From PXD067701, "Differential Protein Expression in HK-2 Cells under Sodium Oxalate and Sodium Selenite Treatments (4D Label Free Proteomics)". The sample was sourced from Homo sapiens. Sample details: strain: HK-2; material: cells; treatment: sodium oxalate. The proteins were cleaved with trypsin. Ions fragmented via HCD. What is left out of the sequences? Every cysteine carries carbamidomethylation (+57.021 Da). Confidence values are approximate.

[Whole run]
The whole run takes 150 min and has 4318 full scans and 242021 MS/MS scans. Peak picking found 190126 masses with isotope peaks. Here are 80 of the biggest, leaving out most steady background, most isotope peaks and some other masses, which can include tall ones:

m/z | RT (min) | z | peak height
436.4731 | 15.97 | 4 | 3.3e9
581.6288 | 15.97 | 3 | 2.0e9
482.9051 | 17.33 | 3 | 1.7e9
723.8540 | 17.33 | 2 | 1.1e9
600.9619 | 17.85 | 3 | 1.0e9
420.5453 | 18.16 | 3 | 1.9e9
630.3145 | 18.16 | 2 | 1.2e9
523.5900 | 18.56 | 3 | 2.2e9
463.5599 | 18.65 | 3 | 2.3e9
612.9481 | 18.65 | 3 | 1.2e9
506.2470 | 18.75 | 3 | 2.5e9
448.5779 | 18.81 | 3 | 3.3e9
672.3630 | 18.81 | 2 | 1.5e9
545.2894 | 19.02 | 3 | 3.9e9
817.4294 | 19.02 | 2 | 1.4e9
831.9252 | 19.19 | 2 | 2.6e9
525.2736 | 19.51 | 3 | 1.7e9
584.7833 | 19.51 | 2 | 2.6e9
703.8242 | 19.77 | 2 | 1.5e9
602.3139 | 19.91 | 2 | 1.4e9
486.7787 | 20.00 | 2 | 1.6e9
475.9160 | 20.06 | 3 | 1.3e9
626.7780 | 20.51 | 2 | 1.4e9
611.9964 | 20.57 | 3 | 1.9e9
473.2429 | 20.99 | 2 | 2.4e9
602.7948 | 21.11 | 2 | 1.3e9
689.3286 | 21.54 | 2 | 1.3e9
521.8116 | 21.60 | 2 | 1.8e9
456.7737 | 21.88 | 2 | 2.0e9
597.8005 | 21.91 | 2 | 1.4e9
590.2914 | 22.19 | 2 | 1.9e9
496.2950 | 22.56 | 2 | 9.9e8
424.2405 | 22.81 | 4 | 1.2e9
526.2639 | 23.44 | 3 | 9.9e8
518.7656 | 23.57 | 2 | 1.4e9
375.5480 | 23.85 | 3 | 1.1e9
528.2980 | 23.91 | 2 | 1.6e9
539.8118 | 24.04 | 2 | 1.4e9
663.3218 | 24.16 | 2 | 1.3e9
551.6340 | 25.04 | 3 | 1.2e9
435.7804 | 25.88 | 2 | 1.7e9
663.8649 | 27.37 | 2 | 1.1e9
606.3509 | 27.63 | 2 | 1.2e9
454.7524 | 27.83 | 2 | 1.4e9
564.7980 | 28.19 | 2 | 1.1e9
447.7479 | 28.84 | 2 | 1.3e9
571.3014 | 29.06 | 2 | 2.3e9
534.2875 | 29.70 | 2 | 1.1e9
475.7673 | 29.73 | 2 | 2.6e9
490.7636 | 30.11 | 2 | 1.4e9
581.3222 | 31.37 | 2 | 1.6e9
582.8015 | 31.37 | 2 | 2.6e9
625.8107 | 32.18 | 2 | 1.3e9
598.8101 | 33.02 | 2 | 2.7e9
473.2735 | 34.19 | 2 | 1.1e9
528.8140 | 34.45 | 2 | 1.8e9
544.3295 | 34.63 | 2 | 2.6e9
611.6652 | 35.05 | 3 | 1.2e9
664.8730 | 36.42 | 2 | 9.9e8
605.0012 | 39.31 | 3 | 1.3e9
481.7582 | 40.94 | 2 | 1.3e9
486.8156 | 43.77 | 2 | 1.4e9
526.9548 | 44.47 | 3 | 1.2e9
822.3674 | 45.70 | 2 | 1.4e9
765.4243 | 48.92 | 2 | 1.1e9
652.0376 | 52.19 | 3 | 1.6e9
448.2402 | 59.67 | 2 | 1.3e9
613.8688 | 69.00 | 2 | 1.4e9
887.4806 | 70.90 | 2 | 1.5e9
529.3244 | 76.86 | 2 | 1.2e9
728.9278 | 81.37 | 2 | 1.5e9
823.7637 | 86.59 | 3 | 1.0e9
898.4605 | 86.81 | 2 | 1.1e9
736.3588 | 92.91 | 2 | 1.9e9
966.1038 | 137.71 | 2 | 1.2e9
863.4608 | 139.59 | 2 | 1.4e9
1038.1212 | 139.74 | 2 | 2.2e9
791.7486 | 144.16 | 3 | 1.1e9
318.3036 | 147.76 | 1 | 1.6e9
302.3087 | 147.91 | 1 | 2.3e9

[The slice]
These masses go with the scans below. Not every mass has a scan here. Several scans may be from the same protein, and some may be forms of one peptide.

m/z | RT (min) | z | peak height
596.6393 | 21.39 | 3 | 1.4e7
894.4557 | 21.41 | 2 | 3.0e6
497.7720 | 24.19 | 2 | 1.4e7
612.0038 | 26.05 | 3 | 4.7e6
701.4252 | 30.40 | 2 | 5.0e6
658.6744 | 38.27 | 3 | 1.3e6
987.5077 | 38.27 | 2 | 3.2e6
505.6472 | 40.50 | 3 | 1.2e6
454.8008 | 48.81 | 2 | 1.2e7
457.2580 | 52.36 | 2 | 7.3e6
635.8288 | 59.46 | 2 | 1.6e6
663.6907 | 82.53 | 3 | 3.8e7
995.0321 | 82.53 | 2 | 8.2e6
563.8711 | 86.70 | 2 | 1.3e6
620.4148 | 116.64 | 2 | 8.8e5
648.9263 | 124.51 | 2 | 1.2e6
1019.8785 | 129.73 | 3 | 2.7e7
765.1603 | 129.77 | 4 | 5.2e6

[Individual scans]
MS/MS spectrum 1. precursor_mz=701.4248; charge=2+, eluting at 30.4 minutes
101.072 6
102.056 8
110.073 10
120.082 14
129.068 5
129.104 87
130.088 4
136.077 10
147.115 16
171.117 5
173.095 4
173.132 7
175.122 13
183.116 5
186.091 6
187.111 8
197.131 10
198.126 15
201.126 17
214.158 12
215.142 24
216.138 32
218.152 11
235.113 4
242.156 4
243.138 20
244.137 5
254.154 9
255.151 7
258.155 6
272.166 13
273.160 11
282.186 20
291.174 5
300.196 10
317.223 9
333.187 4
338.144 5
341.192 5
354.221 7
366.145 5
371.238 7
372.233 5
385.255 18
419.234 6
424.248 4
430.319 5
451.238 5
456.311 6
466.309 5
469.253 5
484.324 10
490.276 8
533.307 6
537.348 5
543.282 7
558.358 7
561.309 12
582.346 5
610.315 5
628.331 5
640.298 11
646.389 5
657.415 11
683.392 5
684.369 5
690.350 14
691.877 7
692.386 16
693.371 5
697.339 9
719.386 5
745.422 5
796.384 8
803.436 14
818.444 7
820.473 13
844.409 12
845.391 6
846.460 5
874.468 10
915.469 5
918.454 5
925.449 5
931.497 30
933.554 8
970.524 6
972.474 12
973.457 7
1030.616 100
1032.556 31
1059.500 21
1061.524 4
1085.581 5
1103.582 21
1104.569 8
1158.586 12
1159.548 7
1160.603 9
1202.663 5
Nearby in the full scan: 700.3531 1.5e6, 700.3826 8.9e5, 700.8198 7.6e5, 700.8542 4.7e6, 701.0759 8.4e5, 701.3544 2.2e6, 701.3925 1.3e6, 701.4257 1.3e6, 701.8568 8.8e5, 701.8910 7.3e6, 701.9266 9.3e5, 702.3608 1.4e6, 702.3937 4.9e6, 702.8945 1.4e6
Peptide call: VGSKPLYVALAQR (confidence 0.80); none of these (confidence 0.20)
Source protein: Polyadenylate-binding protein 4 (PABPC4, Q13310), if the peptide is right
Ion assignments:
175.122: y1
657.415: y6
820.473: y7
933.554: y8
1030.616: y9
372.233: b4
745.422: b7
803.436: y7-NH3
354.221: b4-H2O
129.104: a2
216.138: a3
273.160: int(GSK)
101.072: Q immonium
136.077: Y immonium

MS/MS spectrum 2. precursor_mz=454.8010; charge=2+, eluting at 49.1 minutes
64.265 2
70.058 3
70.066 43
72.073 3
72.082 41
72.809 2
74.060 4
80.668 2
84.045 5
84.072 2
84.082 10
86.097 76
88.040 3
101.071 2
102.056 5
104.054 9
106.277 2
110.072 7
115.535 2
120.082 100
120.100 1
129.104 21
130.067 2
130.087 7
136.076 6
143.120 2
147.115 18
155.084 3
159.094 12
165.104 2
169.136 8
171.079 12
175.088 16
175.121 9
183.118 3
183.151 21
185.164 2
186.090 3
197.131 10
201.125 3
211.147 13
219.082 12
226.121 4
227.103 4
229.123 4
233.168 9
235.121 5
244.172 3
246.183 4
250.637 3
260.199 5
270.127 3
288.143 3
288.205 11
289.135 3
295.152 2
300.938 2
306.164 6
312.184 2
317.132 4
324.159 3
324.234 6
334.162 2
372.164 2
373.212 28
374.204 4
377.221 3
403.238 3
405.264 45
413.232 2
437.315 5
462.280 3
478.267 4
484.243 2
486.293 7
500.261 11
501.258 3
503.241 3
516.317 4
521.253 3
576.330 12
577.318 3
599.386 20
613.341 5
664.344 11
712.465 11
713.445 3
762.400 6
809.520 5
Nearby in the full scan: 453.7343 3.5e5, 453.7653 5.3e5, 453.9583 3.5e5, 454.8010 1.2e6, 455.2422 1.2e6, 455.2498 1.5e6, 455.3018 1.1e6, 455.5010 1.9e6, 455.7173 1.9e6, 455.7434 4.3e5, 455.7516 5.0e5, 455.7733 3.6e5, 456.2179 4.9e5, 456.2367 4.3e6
Peptide call: VPILLPEK (confidence 0.99)
Source protein: Mannose-P-dolichol utilization defect 1 protein (MPDU1, O75352)
Ion assignments:
147.115: y1
373.212: y3
486.293: y4
599.386: y5
712.465: y6
809.520: y7
405.264: y7++
197.131: b2
129.104: y1-H2O
130.087: y1-NH3
169.136: a2
324.234: int(PIL)
437.315: int(PILL)
70.066: P immonium
72.082: V immonium
84.045: E-H2O immonium
84.082: K-NH3 immonium
86.097: L/I immonium
102.056: E immonium

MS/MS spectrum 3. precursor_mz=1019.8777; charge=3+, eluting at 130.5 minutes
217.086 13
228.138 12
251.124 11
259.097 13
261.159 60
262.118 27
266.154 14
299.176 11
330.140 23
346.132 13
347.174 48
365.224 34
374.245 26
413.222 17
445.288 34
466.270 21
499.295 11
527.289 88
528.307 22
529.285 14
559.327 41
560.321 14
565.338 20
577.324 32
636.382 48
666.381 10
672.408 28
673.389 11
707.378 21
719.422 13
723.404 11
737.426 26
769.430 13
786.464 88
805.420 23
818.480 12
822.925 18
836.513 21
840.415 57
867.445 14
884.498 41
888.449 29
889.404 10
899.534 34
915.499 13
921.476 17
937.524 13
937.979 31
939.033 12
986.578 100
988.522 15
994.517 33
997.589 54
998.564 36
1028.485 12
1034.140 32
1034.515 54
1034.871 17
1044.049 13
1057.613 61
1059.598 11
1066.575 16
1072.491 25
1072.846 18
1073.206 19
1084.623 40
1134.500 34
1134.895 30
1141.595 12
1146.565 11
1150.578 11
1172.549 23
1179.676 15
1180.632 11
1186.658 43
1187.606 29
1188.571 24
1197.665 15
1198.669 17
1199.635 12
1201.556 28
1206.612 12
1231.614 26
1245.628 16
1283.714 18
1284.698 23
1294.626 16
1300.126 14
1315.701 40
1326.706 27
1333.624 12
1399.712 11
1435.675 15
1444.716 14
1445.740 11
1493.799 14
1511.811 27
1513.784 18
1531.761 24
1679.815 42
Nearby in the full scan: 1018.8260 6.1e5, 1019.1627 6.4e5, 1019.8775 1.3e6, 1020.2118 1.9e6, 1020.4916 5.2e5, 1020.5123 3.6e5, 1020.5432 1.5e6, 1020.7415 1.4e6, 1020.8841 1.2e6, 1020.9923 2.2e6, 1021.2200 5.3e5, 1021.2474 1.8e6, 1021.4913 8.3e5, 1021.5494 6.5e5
Peptide call: TVPPAVTGITFLSGGQSEEEASINLNAINK (confidence 0.99)
Source protein: Fructose-bisphosphate aldolase A (ALDOA, P04075)
Ion assignments:
261.159: y2
374.245: y3
445.288: y4
559.327: y5
672.408: y6
786.464: y7
899.534: y8
986.578: y9
1057.613: y10
1186.658: y11
1315.701: y12
1444.716: y13
1531.761: y14
466.270: b5
565.338: b6
666.381: b7
723.404: b8
937.524: b10
1084.623: b11
1197.665: b12
1284.698: b13
769.430: y7-NH3
1513.784: y14-H2O
1187.606: y23-H2O++
818.480: b9-H2O
1066.575: b11-H2O
1179.676: b12-H2O
299.176: int(LNA)
330.140: int(SGGQ)
365.224: int(VPPA)
1198.669: b12 isotope

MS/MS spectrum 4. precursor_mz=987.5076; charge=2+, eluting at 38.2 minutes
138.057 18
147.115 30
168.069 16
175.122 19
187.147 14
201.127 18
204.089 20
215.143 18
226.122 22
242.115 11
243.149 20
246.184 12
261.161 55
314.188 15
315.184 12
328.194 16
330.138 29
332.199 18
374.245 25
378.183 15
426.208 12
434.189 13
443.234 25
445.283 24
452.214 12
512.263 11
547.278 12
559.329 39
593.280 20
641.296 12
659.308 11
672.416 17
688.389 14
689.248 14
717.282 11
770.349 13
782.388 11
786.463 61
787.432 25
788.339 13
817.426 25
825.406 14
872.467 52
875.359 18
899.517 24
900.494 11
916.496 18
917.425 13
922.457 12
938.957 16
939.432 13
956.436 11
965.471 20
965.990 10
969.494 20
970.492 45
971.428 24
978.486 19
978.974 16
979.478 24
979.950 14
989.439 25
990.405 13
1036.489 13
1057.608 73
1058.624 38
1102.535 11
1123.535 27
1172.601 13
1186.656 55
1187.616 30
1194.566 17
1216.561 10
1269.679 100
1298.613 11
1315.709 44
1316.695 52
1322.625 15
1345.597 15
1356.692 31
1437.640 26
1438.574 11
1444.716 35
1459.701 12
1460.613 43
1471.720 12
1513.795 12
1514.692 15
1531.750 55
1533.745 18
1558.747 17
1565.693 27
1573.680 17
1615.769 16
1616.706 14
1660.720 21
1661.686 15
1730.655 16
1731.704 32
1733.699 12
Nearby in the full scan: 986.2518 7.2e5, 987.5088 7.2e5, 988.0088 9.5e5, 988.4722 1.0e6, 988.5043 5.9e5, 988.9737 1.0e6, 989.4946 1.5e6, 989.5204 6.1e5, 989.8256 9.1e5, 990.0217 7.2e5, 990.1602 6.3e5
Against scan 3, this peptide measures about 1083.61 Da lighter. The peaks in common include scan 3's y6, y7, y8, y10, y11, y12, y13 and y14.
Peptide call: LSGGQSEEEASINLNAINK (confidence 0.99)
Source protein: Fructose-bisphosphate aldolase A (ALDOA, P04075)
Ion assignments:
147.115: y1
261.161: y2
374.245: y3
445.283: y4
559.329: y5
672.416: y6
786.463: y7
899.517: y8
1057.608: y10
1186.656: y11
1315.709: y12
1444.716: y13
1531.750: y14
201.127: b2
443.234: b5
659.308: b7
788.339: b8
243.149: y2-H2O
1513.795: y14-H2O
922.457: y18-NH3++
426.208: b5-NH3
641.296: b7-H2O
770.349: b8-H2O
978.486: precursor-H2O++
978.974: precursor-NH3++
979.478: precursor-NH3++ isotope

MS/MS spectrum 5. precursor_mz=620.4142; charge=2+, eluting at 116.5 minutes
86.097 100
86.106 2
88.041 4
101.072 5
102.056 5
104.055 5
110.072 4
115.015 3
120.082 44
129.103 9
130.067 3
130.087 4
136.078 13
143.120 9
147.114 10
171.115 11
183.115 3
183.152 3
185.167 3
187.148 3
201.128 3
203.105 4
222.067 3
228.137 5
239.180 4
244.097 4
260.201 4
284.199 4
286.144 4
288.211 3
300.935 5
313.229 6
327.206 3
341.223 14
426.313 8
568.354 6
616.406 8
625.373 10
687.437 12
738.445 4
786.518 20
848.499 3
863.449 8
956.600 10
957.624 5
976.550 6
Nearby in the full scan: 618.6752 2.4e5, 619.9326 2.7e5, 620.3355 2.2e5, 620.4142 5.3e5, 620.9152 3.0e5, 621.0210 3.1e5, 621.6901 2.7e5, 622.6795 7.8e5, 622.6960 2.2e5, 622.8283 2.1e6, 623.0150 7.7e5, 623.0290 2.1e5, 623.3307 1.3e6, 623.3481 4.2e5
Peptide call: LGLGIVAGSLLVK (confidence 0.99)
Source protein: Mannose-P-dolichol utilization defect 1 protein (MPDU1, O75352)
Ion assignments:
147.114: y1
616.406: y6
687.437: y7
786.518: y8
956.600: y10
171.115: b2
284.199: b3
341.223: b4
129.103: y1-H2O
130.087: y1-NH3
143.120: a2
228.137: int(GLG)
86.097: L/I immonium

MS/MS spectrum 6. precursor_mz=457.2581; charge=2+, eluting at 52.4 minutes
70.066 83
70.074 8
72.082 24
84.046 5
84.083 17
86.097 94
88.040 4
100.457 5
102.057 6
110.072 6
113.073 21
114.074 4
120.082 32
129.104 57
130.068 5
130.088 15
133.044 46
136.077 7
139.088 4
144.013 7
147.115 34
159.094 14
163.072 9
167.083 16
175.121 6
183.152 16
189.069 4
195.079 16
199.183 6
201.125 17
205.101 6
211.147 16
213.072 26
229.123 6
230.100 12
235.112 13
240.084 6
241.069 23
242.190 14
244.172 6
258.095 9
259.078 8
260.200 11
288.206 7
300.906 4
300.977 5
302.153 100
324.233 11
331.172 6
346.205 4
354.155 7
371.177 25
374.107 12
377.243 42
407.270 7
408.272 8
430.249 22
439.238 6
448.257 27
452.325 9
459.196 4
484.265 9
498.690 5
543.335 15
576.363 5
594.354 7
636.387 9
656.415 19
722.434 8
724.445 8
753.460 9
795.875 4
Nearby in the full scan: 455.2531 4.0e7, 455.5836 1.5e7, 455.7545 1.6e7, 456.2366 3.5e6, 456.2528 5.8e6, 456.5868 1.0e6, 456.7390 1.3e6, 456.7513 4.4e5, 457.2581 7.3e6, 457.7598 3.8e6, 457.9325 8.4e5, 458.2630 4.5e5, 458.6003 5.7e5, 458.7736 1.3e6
Peptide call: CPLLKPW (confidence 0.99)
Source protein: Fructose-bisphosphate aldolase A (ALDOA, P04075)
Ion assignments:
205.101: y1
302.153: y2
430.249: y3
543.335: y4
656.415: y5
753.460: y6
377.243: y6++
258.095: b2
371.177: b3
484.265: b4
240.084: b2-H2O
594.354: b5-H2O
346.205: b6-H2O++
133.044: a1
230.100: a2
448.257: precursor-H2O++
183.152: int(PL-CO)
211.147: int(PL)
242.190: int(LK)
324.233: int(PLL)
452.325: int(PLLK)
70.066: P immonium
84.083: K-NH3 immonium
86.097: L/I immonium
159.094: W immonium

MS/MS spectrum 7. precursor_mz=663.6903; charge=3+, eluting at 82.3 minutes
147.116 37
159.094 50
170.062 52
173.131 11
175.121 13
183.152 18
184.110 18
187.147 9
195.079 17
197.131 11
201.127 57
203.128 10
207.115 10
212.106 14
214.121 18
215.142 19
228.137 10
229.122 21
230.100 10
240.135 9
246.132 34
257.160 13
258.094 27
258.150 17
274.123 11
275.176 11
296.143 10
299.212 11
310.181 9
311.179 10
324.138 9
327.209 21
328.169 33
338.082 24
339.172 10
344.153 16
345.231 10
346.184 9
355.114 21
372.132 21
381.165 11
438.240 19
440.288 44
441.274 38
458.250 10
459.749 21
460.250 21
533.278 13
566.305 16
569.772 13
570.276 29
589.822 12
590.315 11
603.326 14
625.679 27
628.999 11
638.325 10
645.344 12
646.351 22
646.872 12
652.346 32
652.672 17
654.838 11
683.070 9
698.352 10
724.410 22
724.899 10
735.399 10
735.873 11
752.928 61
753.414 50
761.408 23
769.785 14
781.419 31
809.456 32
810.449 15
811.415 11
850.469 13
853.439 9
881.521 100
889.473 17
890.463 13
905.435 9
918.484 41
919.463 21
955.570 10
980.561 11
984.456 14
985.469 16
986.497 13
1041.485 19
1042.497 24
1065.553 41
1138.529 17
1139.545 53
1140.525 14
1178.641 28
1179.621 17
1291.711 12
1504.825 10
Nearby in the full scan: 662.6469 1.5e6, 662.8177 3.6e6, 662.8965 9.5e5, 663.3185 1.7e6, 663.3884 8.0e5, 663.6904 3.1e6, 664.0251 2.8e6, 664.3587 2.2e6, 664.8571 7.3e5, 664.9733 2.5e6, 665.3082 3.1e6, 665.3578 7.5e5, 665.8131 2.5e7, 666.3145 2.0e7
Peptide call: NPCIGGVILFHETLYQK (confidence 0.99)
Source protein: Fructose-bisphosphate aldolase A (ALDOA, P04075)
Ion assignments:
147.116: y1
275.176: y2
438.240: y3
781.419: y6
918.484: y7
459.749: y7++
1065.553: y8
533.278: y8++
1178.641: y9
589.822: y9++
1291.711: y10
646.351: y10++
724.410: y12++
1504.825: y13
752.928: y13++
809.456: y14++
889.473: y15++
212.106: b2
372.132: b3
811.415: b8
258.150: y2-NH3
195.079: b2-NH3
355.114: b3-NH3
184.110: a2
214.121: int(GGV)
228.137: int(IGG)
327.209: int(IGGV)
460.250: y7++ isotope

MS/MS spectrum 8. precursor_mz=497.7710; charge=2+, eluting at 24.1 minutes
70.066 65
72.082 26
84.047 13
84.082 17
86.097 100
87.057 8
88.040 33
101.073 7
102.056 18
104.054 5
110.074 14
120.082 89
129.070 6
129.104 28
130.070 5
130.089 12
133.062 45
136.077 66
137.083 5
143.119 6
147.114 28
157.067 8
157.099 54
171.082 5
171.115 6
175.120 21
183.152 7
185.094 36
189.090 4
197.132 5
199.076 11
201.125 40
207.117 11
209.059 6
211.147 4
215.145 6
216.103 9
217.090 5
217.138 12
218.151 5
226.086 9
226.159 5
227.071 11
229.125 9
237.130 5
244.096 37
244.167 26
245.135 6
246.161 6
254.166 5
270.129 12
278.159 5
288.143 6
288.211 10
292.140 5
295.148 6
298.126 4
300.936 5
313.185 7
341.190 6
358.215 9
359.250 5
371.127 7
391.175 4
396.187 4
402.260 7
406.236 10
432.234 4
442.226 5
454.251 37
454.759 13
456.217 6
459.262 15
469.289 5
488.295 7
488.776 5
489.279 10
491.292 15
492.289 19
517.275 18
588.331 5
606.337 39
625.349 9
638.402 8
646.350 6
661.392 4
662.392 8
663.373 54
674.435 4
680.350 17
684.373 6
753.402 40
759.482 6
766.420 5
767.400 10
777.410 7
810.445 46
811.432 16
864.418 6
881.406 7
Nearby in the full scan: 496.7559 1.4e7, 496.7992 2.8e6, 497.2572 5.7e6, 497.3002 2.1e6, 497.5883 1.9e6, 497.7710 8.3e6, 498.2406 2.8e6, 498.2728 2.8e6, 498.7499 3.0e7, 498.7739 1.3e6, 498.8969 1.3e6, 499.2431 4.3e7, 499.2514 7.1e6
Peptide call: SPFGSITSAK (confidence 0.99)
Source protein: Polyadenylate-binding protein 4 (PABPC4, Q13310)
Ion assignments:
147.114: y1
218.151: y2
406.236: y4
663.373: y7
810.445: y8
454.251: y9++
185.094: b2
129.104: y1-H2O
130.089: y1-NH3
201.125: y2-NH3
588.331: y6-H2O
646.350: y7-NH3
157.099: a2
70.066: P immonium
84.082: K-NH3 immonium
86.097: L/I immonium
120.082: F immonium

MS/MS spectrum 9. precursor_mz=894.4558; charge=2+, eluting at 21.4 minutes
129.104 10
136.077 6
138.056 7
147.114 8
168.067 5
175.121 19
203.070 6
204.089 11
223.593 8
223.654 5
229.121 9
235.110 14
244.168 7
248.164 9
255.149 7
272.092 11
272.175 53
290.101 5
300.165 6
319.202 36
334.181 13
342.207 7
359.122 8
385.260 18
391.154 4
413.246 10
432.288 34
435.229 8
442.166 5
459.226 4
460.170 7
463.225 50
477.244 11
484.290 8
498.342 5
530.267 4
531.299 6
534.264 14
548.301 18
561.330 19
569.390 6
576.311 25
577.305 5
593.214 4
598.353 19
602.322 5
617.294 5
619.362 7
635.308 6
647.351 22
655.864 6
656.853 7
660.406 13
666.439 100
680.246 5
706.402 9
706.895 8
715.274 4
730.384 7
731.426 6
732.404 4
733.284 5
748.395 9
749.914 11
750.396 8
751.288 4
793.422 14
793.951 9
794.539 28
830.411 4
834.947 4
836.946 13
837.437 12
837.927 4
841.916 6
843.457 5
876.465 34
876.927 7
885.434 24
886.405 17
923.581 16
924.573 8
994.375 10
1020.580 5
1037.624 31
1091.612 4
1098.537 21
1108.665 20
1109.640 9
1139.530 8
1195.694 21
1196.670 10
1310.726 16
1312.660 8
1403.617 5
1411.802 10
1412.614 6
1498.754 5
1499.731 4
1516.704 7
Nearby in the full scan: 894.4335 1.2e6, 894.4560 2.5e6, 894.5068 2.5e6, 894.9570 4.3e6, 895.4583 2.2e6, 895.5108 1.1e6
Peptide call: DSSSTDSANEKPALIPR (confidence 0.99)
Source protein: SPATS2-like protein (SPATS2L, Q9NUQ6)
Ion assignments:
175.121: y1
272.175: y2
385.260: y3
498.342: y4
569.390: y5
666.439: y6
794.539: y7
923.581: y8
1037.624: y9
1108.665: y10
1195.694: y11
598.353: y11++
1310.726: y12
655.864: y12++
749.914: y14++
793.422: y15++
836.946: y16++
203.070: b2
290.101: b3
593.214: b6
680.246: b7
751.288: b8
994.375: b10
255.149: y2-NH3
647.351: y12-NH3++
272.092: b3-H2O
359.122: b4-H2O
460.170: b5-H2O
733.284: b8-H2O
391.154: int(SSTD)

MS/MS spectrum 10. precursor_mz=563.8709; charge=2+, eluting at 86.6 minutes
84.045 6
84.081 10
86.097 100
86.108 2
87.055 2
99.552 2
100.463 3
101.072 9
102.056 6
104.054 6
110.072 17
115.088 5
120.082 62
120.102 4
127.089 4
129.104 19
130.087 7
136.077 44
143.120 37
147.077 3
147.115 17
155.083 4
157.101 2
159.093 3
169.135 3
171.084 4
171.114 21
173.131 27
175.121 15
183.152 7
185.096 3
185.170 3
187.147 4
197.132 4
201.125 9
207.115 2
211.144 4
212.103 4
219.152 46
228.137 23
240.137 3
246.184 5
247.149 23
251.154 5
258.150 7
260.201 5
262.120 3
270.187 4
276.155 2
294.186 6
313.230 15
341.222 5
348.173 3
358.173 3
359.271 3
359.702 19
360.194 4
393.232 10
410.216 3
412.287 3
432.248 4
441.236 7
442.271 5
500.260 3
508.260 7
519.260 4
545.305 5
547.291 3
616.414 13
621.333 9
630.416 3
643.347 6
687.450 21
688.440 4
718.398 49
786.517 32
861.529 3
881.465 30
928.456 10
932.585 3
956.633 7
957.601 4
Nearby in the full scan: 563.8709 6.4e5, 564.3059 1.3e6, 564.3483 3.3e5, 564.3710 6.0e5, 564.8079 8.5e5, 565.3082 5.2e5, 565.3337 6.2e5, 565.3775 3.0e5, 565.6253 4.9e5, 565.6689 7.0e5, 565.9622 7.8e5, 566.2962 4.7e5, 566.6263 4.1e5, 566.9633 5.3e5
Compared with scan 5, the neutral mass is about 113.09 Da lighter. Recurring here: that scan's y1, y6, y7 and y8. Moved by the same mass: scan 5's b3 to 171.114 (b2 here), b4 to 228.137 (b3 here).
Peptide call: GLGIVAGSLLVK (confidence 0.99)
Source protein: Mannose-P-dolichol utilization defect 1 protein (MPDU1, O75352)
Ion assignments:
147.115: y1
246.184: y2
359.271: y3
616.414: y6
687.450: y7
786.517: y8
956.633: y10
171.114: b2
228.137: b3
341.222: b4
129.104: y1-H2O
130.087: y1-NH3
143.120: a2
313.230: a4
240.137: int(GSL-H2O)
258.150: int(GSL)
270.187: int(GIV)
84.081: K-NH3 immonium
86.097: L/I immonium

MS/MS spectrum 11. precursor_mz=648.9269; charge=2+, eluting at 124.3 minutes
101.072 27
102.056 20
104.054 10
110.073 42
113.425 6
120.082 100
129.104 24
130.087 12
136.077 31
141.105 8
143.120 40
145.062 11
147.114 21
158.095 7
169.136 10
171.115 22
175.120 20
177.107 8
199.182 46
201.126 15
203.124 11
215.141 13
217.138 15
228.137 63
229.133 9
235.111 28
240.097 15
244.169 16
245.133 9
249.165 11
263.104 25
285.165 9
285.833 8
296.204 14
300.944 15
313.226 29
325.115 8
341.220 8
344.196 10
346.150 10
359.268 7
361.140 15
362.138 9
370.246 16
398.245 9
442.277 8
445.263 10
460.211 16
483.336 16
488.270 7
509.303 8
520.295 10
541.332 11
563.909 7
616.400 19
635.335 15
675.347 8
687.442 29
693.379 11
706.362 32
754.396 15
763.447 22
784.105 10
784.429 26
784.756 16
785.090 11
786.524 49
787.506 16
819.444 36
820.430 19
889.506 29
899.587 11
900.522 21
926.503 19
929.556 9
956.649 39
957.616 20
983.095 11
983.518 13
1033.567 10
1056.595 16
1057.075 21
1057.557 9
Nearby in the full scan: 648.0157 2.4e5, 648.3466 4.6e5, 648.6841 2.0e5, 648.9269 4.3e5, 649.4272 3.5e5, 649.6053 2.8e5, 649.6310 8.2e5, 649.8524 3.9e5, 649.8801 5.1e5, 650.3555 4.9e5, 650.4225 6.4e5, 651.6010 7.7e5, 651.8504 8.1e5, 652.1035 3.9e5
Against scan 5, this peptide measures about 57.03 Da heavier. Recurring here: that scan's y1, y6, y7 and y8. Shifted by that mass: scan 5's b2 to 228.137 (b3 here), b3 to 341.220 (b4 here), b4 to 398.245 (b5 here).
Peptide call: GLGLGIVAGSLLVK (confidence 0.99)
Source protein: Mannose-P-dolichol utilization defect 1 protein (MPDU1, O75352)
Ion assignments:
147.114: y1
359.268: y3
616.400: y6
687.442: y7
786.524: y8
899.587: y9
171.115: b2
228.137: b3
341.220: b4
398.245: b5
129.104: y1-H2O
130.087: y1-NH3
143.120: a2
313.226: a4
370.246: a5

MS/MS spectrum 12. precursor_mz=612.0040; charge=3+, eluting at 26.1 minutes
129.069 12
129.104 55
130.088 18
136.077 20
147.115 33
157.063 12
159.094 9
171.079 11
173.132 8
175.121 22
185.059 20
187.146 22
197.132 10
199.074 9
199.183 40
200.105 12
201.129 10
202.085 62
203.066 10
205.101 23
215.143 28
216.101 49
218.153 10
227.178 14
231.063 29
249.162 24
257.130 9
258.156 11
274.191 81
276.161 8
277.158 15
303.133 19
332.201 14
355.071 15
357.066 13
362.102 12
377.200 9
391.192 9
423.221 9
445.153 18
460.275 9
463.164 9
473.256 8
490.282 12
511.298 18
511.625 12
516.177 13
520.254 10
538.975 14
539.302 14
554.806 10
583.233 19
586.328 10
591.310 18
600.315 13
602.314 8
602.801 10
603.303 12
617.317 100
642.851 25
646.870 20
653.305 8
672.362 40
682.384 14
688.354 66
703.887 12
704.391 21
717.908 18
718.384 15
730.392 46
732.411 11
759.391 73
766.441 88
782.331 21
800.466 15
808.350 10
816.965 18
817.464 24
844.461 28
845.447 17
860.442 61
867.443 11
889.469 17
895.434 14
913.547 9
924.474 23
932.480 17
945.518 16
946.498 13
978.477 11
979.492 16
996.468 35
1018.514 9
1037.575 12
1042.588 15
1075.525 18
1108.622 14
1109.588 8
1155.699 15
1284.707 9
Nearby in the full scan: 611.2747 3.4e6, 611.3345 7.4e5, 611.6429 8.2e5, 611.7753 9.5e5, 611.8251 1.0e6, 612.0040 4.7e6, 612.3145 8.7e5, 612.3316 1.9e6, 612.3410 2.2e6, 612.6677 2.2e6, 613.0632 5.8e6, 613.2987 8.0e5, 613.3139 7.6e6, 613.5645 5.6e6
Peptide call: SNTPAAHLEIKPDELAK (confidence 0.99)
Source protein: SPATS2-like protein (SPATS2L, Q9NUQ6)
Ion assignments:
147.115: y1
218.153: y2
460.275: y4
672.362: y6
800.466: y7
913.547: y8
1042.588: y9
646.870: y11++
682.384: y12++
717.908: y13++
766.441: y14++
816.965: y15++
202.085: b2
303.133: b3
129.104: y1-H2O
130.088: y1-NH3
201.129: y2-NH3
185.059: b2-NH3
817.464: y15++ isotope

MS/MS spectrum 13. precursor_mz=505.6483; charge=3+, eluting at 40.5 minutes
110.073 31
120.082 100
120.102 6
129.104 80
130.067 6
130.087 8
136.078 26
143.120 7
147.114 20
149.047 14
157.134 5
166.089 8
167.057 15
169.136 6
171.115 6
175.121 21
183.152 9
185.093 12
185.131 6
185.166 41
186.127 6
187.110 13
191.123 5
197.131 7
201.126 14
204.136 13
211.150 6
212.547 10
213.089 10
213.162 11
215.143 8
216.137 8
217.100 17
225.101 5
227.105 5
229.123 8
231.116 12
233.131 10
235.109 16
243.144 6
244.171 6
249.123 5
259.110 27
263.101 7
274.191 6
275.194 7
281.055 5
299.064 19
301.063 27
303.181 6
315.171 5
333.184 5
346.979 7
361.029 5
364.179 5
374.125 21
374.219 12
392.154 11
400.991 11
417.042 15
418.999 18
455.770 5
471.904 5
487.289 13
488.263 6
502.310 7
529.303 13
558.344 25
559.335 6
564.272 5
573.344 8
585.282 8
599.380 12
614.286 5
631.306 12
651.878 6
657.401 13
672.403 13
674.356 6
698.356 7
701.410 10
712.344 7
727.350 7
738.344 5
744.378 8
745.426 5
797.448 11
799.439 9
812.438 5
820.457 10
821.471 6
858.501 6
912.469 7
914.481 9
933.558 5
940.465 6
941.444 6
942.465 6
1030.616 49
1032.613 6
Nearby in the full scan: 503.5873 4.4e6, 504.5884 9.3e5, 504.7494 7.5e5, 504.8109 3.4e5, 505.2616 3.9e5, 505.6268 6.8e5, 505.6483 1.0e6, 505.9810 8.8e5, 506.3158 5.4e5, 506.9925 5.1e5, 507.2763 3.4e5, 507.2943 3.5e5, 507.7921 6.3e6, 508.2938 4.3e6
Peptide call: IVGSKPLYVALAQR (confidence 0.99)
Source protein: Polyadenylate-binding protein 4 (PABPC4, Q13310)
Ion assignments:
175.121: y1
303.181: y2
374.219: y3
487.289: y4
558.344: y5
657.401: y6
820.457: y7
933.558: y8
1030.616: y9
651.878: y12++
701.410: y13++
213.162: b2
858.501: b8
185.166: a2
136.078: Y immonium

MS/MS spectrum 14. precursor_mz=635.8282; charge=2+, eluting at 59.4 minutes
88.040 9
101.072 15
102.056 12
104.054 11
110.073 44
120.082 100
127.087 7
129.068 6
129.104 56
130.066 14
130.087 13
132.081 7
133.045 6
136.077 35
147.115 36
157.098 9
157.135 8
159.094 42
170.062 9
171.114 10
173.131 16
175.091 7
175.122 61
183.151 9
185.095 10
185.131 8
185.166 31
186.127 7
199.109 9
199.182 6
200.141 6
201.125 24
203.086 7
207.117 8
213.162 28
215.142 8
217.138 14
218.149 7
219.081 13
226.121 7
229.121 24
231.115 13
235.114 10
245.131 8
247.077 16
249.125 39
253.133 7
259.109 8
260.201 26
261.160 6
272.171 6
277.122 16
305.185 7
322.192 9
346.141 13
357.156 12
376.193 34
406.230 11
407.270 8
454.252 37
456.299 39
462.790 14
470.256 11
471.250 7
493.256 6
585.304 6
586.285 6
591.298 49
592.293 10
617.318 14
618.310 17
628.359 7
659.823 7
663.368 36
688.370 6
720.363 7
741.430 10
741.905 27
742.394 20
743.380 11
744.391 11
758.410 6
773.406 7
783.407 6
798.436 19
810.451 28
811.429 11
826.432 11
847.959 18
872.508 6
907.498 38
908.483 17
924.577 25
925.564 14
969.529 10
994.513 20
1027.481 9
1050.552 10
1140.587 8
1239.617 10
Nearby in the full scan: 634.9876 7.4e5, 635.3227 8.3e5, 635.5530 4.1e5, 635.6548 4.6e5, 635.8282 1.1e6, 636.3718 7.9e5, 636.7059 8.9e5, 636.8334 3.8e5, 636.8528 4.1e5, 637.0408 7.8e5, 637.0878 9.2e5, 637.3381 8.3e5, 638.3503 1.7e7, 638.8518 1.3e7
Relative to scan 8, the neutral mass is about 276.11 Da heavier. Shared peaks include scan 8's y1, y2, y4, y7, y8 and y9++.
Peptide call: EFSPFGSITSAK (confidence 0.99)
Source protein: Polyadenylate-binding protein 4 (PABPC4, Q13310)
Ion assignments:
147.115: y1
218.149: y2
305.185: y3
406.230: y4
663.368: y7
810.451: y8
907.498: y9
454.252: y9++
994.513: y10
277.122: b2
129.104: y1-H2O
130.087: y1-NH3
200.141: y2-H2O
201.125: y2-NH3
259.109: b2-H2O
346.141: b3-H2O
102.056: a1
249.125: a2
120.082: F immonium

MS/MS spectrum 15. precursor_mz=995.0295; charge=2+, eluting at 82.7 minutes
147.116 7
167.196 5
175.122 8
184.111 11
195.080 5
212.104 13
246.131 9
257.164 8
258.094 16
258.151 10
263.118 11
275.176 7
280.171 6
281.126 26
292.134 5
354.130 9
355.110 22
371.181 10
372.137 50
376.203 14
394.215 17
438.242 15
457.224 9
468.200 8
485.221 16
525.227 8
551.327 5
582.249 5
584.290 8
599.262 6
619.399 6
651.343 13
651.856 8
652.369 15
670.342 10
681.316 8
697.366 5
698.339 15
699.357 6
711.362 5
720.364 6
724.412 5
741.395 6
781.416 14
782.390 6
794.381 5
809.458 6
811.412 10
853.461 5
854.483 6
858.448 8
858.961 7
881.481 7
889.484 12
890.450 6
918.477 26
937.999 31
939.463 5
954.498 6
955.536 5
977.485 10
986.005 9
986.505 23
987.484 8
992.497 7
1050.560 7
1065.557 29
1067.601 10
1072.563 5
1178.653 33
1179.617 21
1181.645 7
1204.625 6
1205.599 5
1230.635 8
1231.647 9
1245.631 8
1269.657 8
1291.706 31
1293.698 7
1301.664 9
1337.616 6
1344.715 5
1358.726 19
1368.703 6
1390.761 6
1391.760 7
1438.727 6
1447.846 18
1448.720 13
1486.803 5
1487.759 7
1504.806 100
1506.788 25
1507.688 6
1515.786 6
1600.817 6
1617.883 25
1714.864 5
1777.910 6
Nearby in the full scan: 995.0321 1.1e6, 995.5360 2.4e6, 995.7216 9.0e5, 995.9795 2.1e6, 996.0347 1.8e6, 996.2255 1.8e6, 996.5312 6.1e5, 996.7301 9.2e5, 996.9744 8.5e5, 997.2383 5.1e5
The same neutral mass as scan 7, at another charge and at about the same time. The peaks in common include that scan's y7, y8, y9, y10, y12++, y13, y14++ and y15++.
Peptide call: NPCIGGVILFHETLYQK (confidence 0.99)
Source protein: Fructose-bisphosphate aldolase A (ALDOA, P04075)
Ion assignments:
147.116: y1
275.176: y2
438.242: y3
551.327: y4
652.369: y5
781.416: y6
918.477: y7
1065.557: y8
1178.653: y9
1291.706: y10
1390.761: y11
724.412: y12++
1504.806: y13
1617.883: y14
809.458: y14++
1777.910: y15
889.484: y15++
937.999: y16++
212.104: b2
372.137: b3
485.221: b4
599.262: b6
698.339: b7
811.412: b8
1438.727: b13
1714.864: b15
257.164: y2-H2O
258.151: y2-NH3
1486.803: y13-H2O
195.080: b2-NH3
354.130: b3-H2O
355.110: b3-NH3
468.200: b4-NH3
525.227: b5-NH3
582.249: b6-NH3
681.316: b7-NH3
794.381: b8-NH3
711.362: b13-NH3++
184.111: a2
457.224: a4
670.342: a7
986.005: precursor-H2O++
986.505: precursor-NH3++
258.094: int(PC)
292.134: int(YQ)
584.290: int(PCIGGV)
1391.760: y11 isotope

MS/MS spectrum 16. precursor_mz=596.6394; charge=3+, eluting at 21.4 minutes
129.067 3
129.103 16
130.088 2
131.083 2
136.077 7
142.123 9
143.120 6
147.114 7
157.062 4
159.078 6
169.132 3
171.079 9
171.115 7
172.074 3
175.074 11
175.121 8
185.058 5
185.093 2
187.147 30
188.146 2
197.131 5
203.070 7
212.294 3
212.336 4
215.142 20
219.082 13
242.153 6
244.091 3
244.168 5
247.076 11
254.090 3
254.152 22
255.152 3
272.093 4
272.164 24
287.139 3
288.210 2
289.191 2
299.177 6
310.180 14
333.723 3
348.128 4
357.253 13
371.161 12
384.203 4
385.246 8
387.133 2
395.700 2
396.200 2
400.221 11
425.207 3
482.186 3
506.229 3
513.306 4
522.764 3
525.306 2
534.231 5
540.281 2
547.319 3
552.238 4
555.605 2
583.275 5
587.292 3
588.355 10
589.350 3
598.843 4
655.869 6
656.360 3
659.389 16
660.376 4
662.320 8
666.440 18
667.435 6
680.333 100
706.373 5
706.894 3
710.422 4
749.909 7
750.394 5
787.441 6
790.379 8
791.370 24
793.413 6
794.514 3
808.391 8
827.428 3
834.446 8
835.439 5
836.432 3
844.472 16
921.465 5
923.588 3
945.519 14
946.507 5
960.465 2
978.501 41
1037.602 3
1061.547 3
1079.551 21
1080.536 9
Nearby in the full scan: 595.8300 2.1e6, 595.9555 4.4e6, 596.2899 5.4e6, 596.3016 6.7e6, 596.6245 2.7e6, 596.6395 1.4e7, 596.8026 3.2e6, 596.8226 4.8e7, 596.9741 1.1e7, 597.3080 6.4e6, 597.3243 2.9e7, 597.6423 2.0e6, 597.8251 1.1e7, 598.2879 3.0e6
The same neutral mass as scan 9, at another charge and at about the same time. The peaks in common include that scan's b2, y1, y6, y8, y9, y12++, y14++ and y15++.
Peptide call: DSSSTDSANEKPALIPR (confidence 0.90)
Source protein: SPATS2-like protein (SPATS2L, Q9NUQ6)
Ion assignments:
175.121: y1
666.440: y6
333.723: y6++
794.514: y7
923.588: y8
1037.602: y9
655.869: y12++
706.373: y13++
749.909: y14++
793.413: y15++
203.070: b2
255.152: y2-NH3
589.350: y11-H2O++
185.058: b2-H2O
272.093: b3-H2O
175.074: a2

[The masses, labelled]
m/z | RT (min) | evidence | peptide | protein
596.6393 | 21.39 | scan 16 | DSSSTDSANEKPALIPR | SPATS2L
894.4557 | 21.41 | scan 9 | DSSSTDSANEKPALIPR | SPATS2L
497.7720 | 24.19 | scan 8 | SPFGSITSAK | PABPC4
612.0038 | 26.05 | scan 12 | SNTPAAHLEIKPDELAK | SPATS2L
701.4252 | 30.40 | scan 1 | VGSKPLYVALAQR (uncertain) | PABPC4, if the peptide is right
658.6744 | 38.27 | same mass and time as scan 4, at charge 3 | LSGGQSEEEASINLNAINK | ALDOA
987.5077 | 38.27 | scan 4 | LSGGQSEEEASINLNAINK | ALDOA
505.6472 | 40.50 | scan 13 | IVGSKPLYVALAQR | PABPC4
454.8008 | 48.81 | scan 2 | VPILLPEK | MPDU1
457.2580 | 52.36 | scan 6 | CPLLKPW | ALDOA
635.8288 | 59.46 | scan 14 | EFSPFGSITSAK | PABPC4
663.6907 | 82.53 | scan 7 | NPCIGGVILFHETLYQK | ALDOA
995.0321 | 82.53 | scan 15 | NPCIGGVILFHETLYQK | ALDOA
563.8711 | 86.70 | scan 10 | GLGIVAGSLLVK | MPDU1
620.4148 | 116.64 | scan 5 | LGLGIVAGSLLVK | MPDU1
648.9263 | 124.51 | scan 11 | GLGLGIVAGSLLVK | MPDU1
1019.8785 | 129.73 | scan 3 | TVPPAVTGITFLSGGQSEEEASINLNAINK | ALDOA
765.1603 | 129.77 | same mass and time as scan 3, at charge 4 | TVPPAVTGITFLSGGQSEEEASINLNAINK | ALDOA

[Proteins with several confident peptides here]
- Scans 2, 5, 10 and 11: 4 peptides of Mannose-P-dolichol utilization defect 1 protein (MPDU1, O75352). These scans cover residues 14-21 and 45-58 of its 247 residues.
- Scans 3, 4, 6, 7 and 15: 4 peptides of Fructose-bisphosphate aldolase A (ALDOA, P04075). These scans cover residues 71-87 and 260-296 of its 364 residues.
- Scans 8, 13 and 14: 3 peptides of Polyadenylate-binding protein 4 (PABPC4, Q13310). These scans cover residues 313-324 and 357-370 of its 644 residues. Scan 1 may belong here too.
- Scans 9, 12 and 16: 2 peptides of SPATS2-like protein (SPATS2L, Q9NUQ6). These scans cover residues 114-130 and 199-215 of its 558 residues.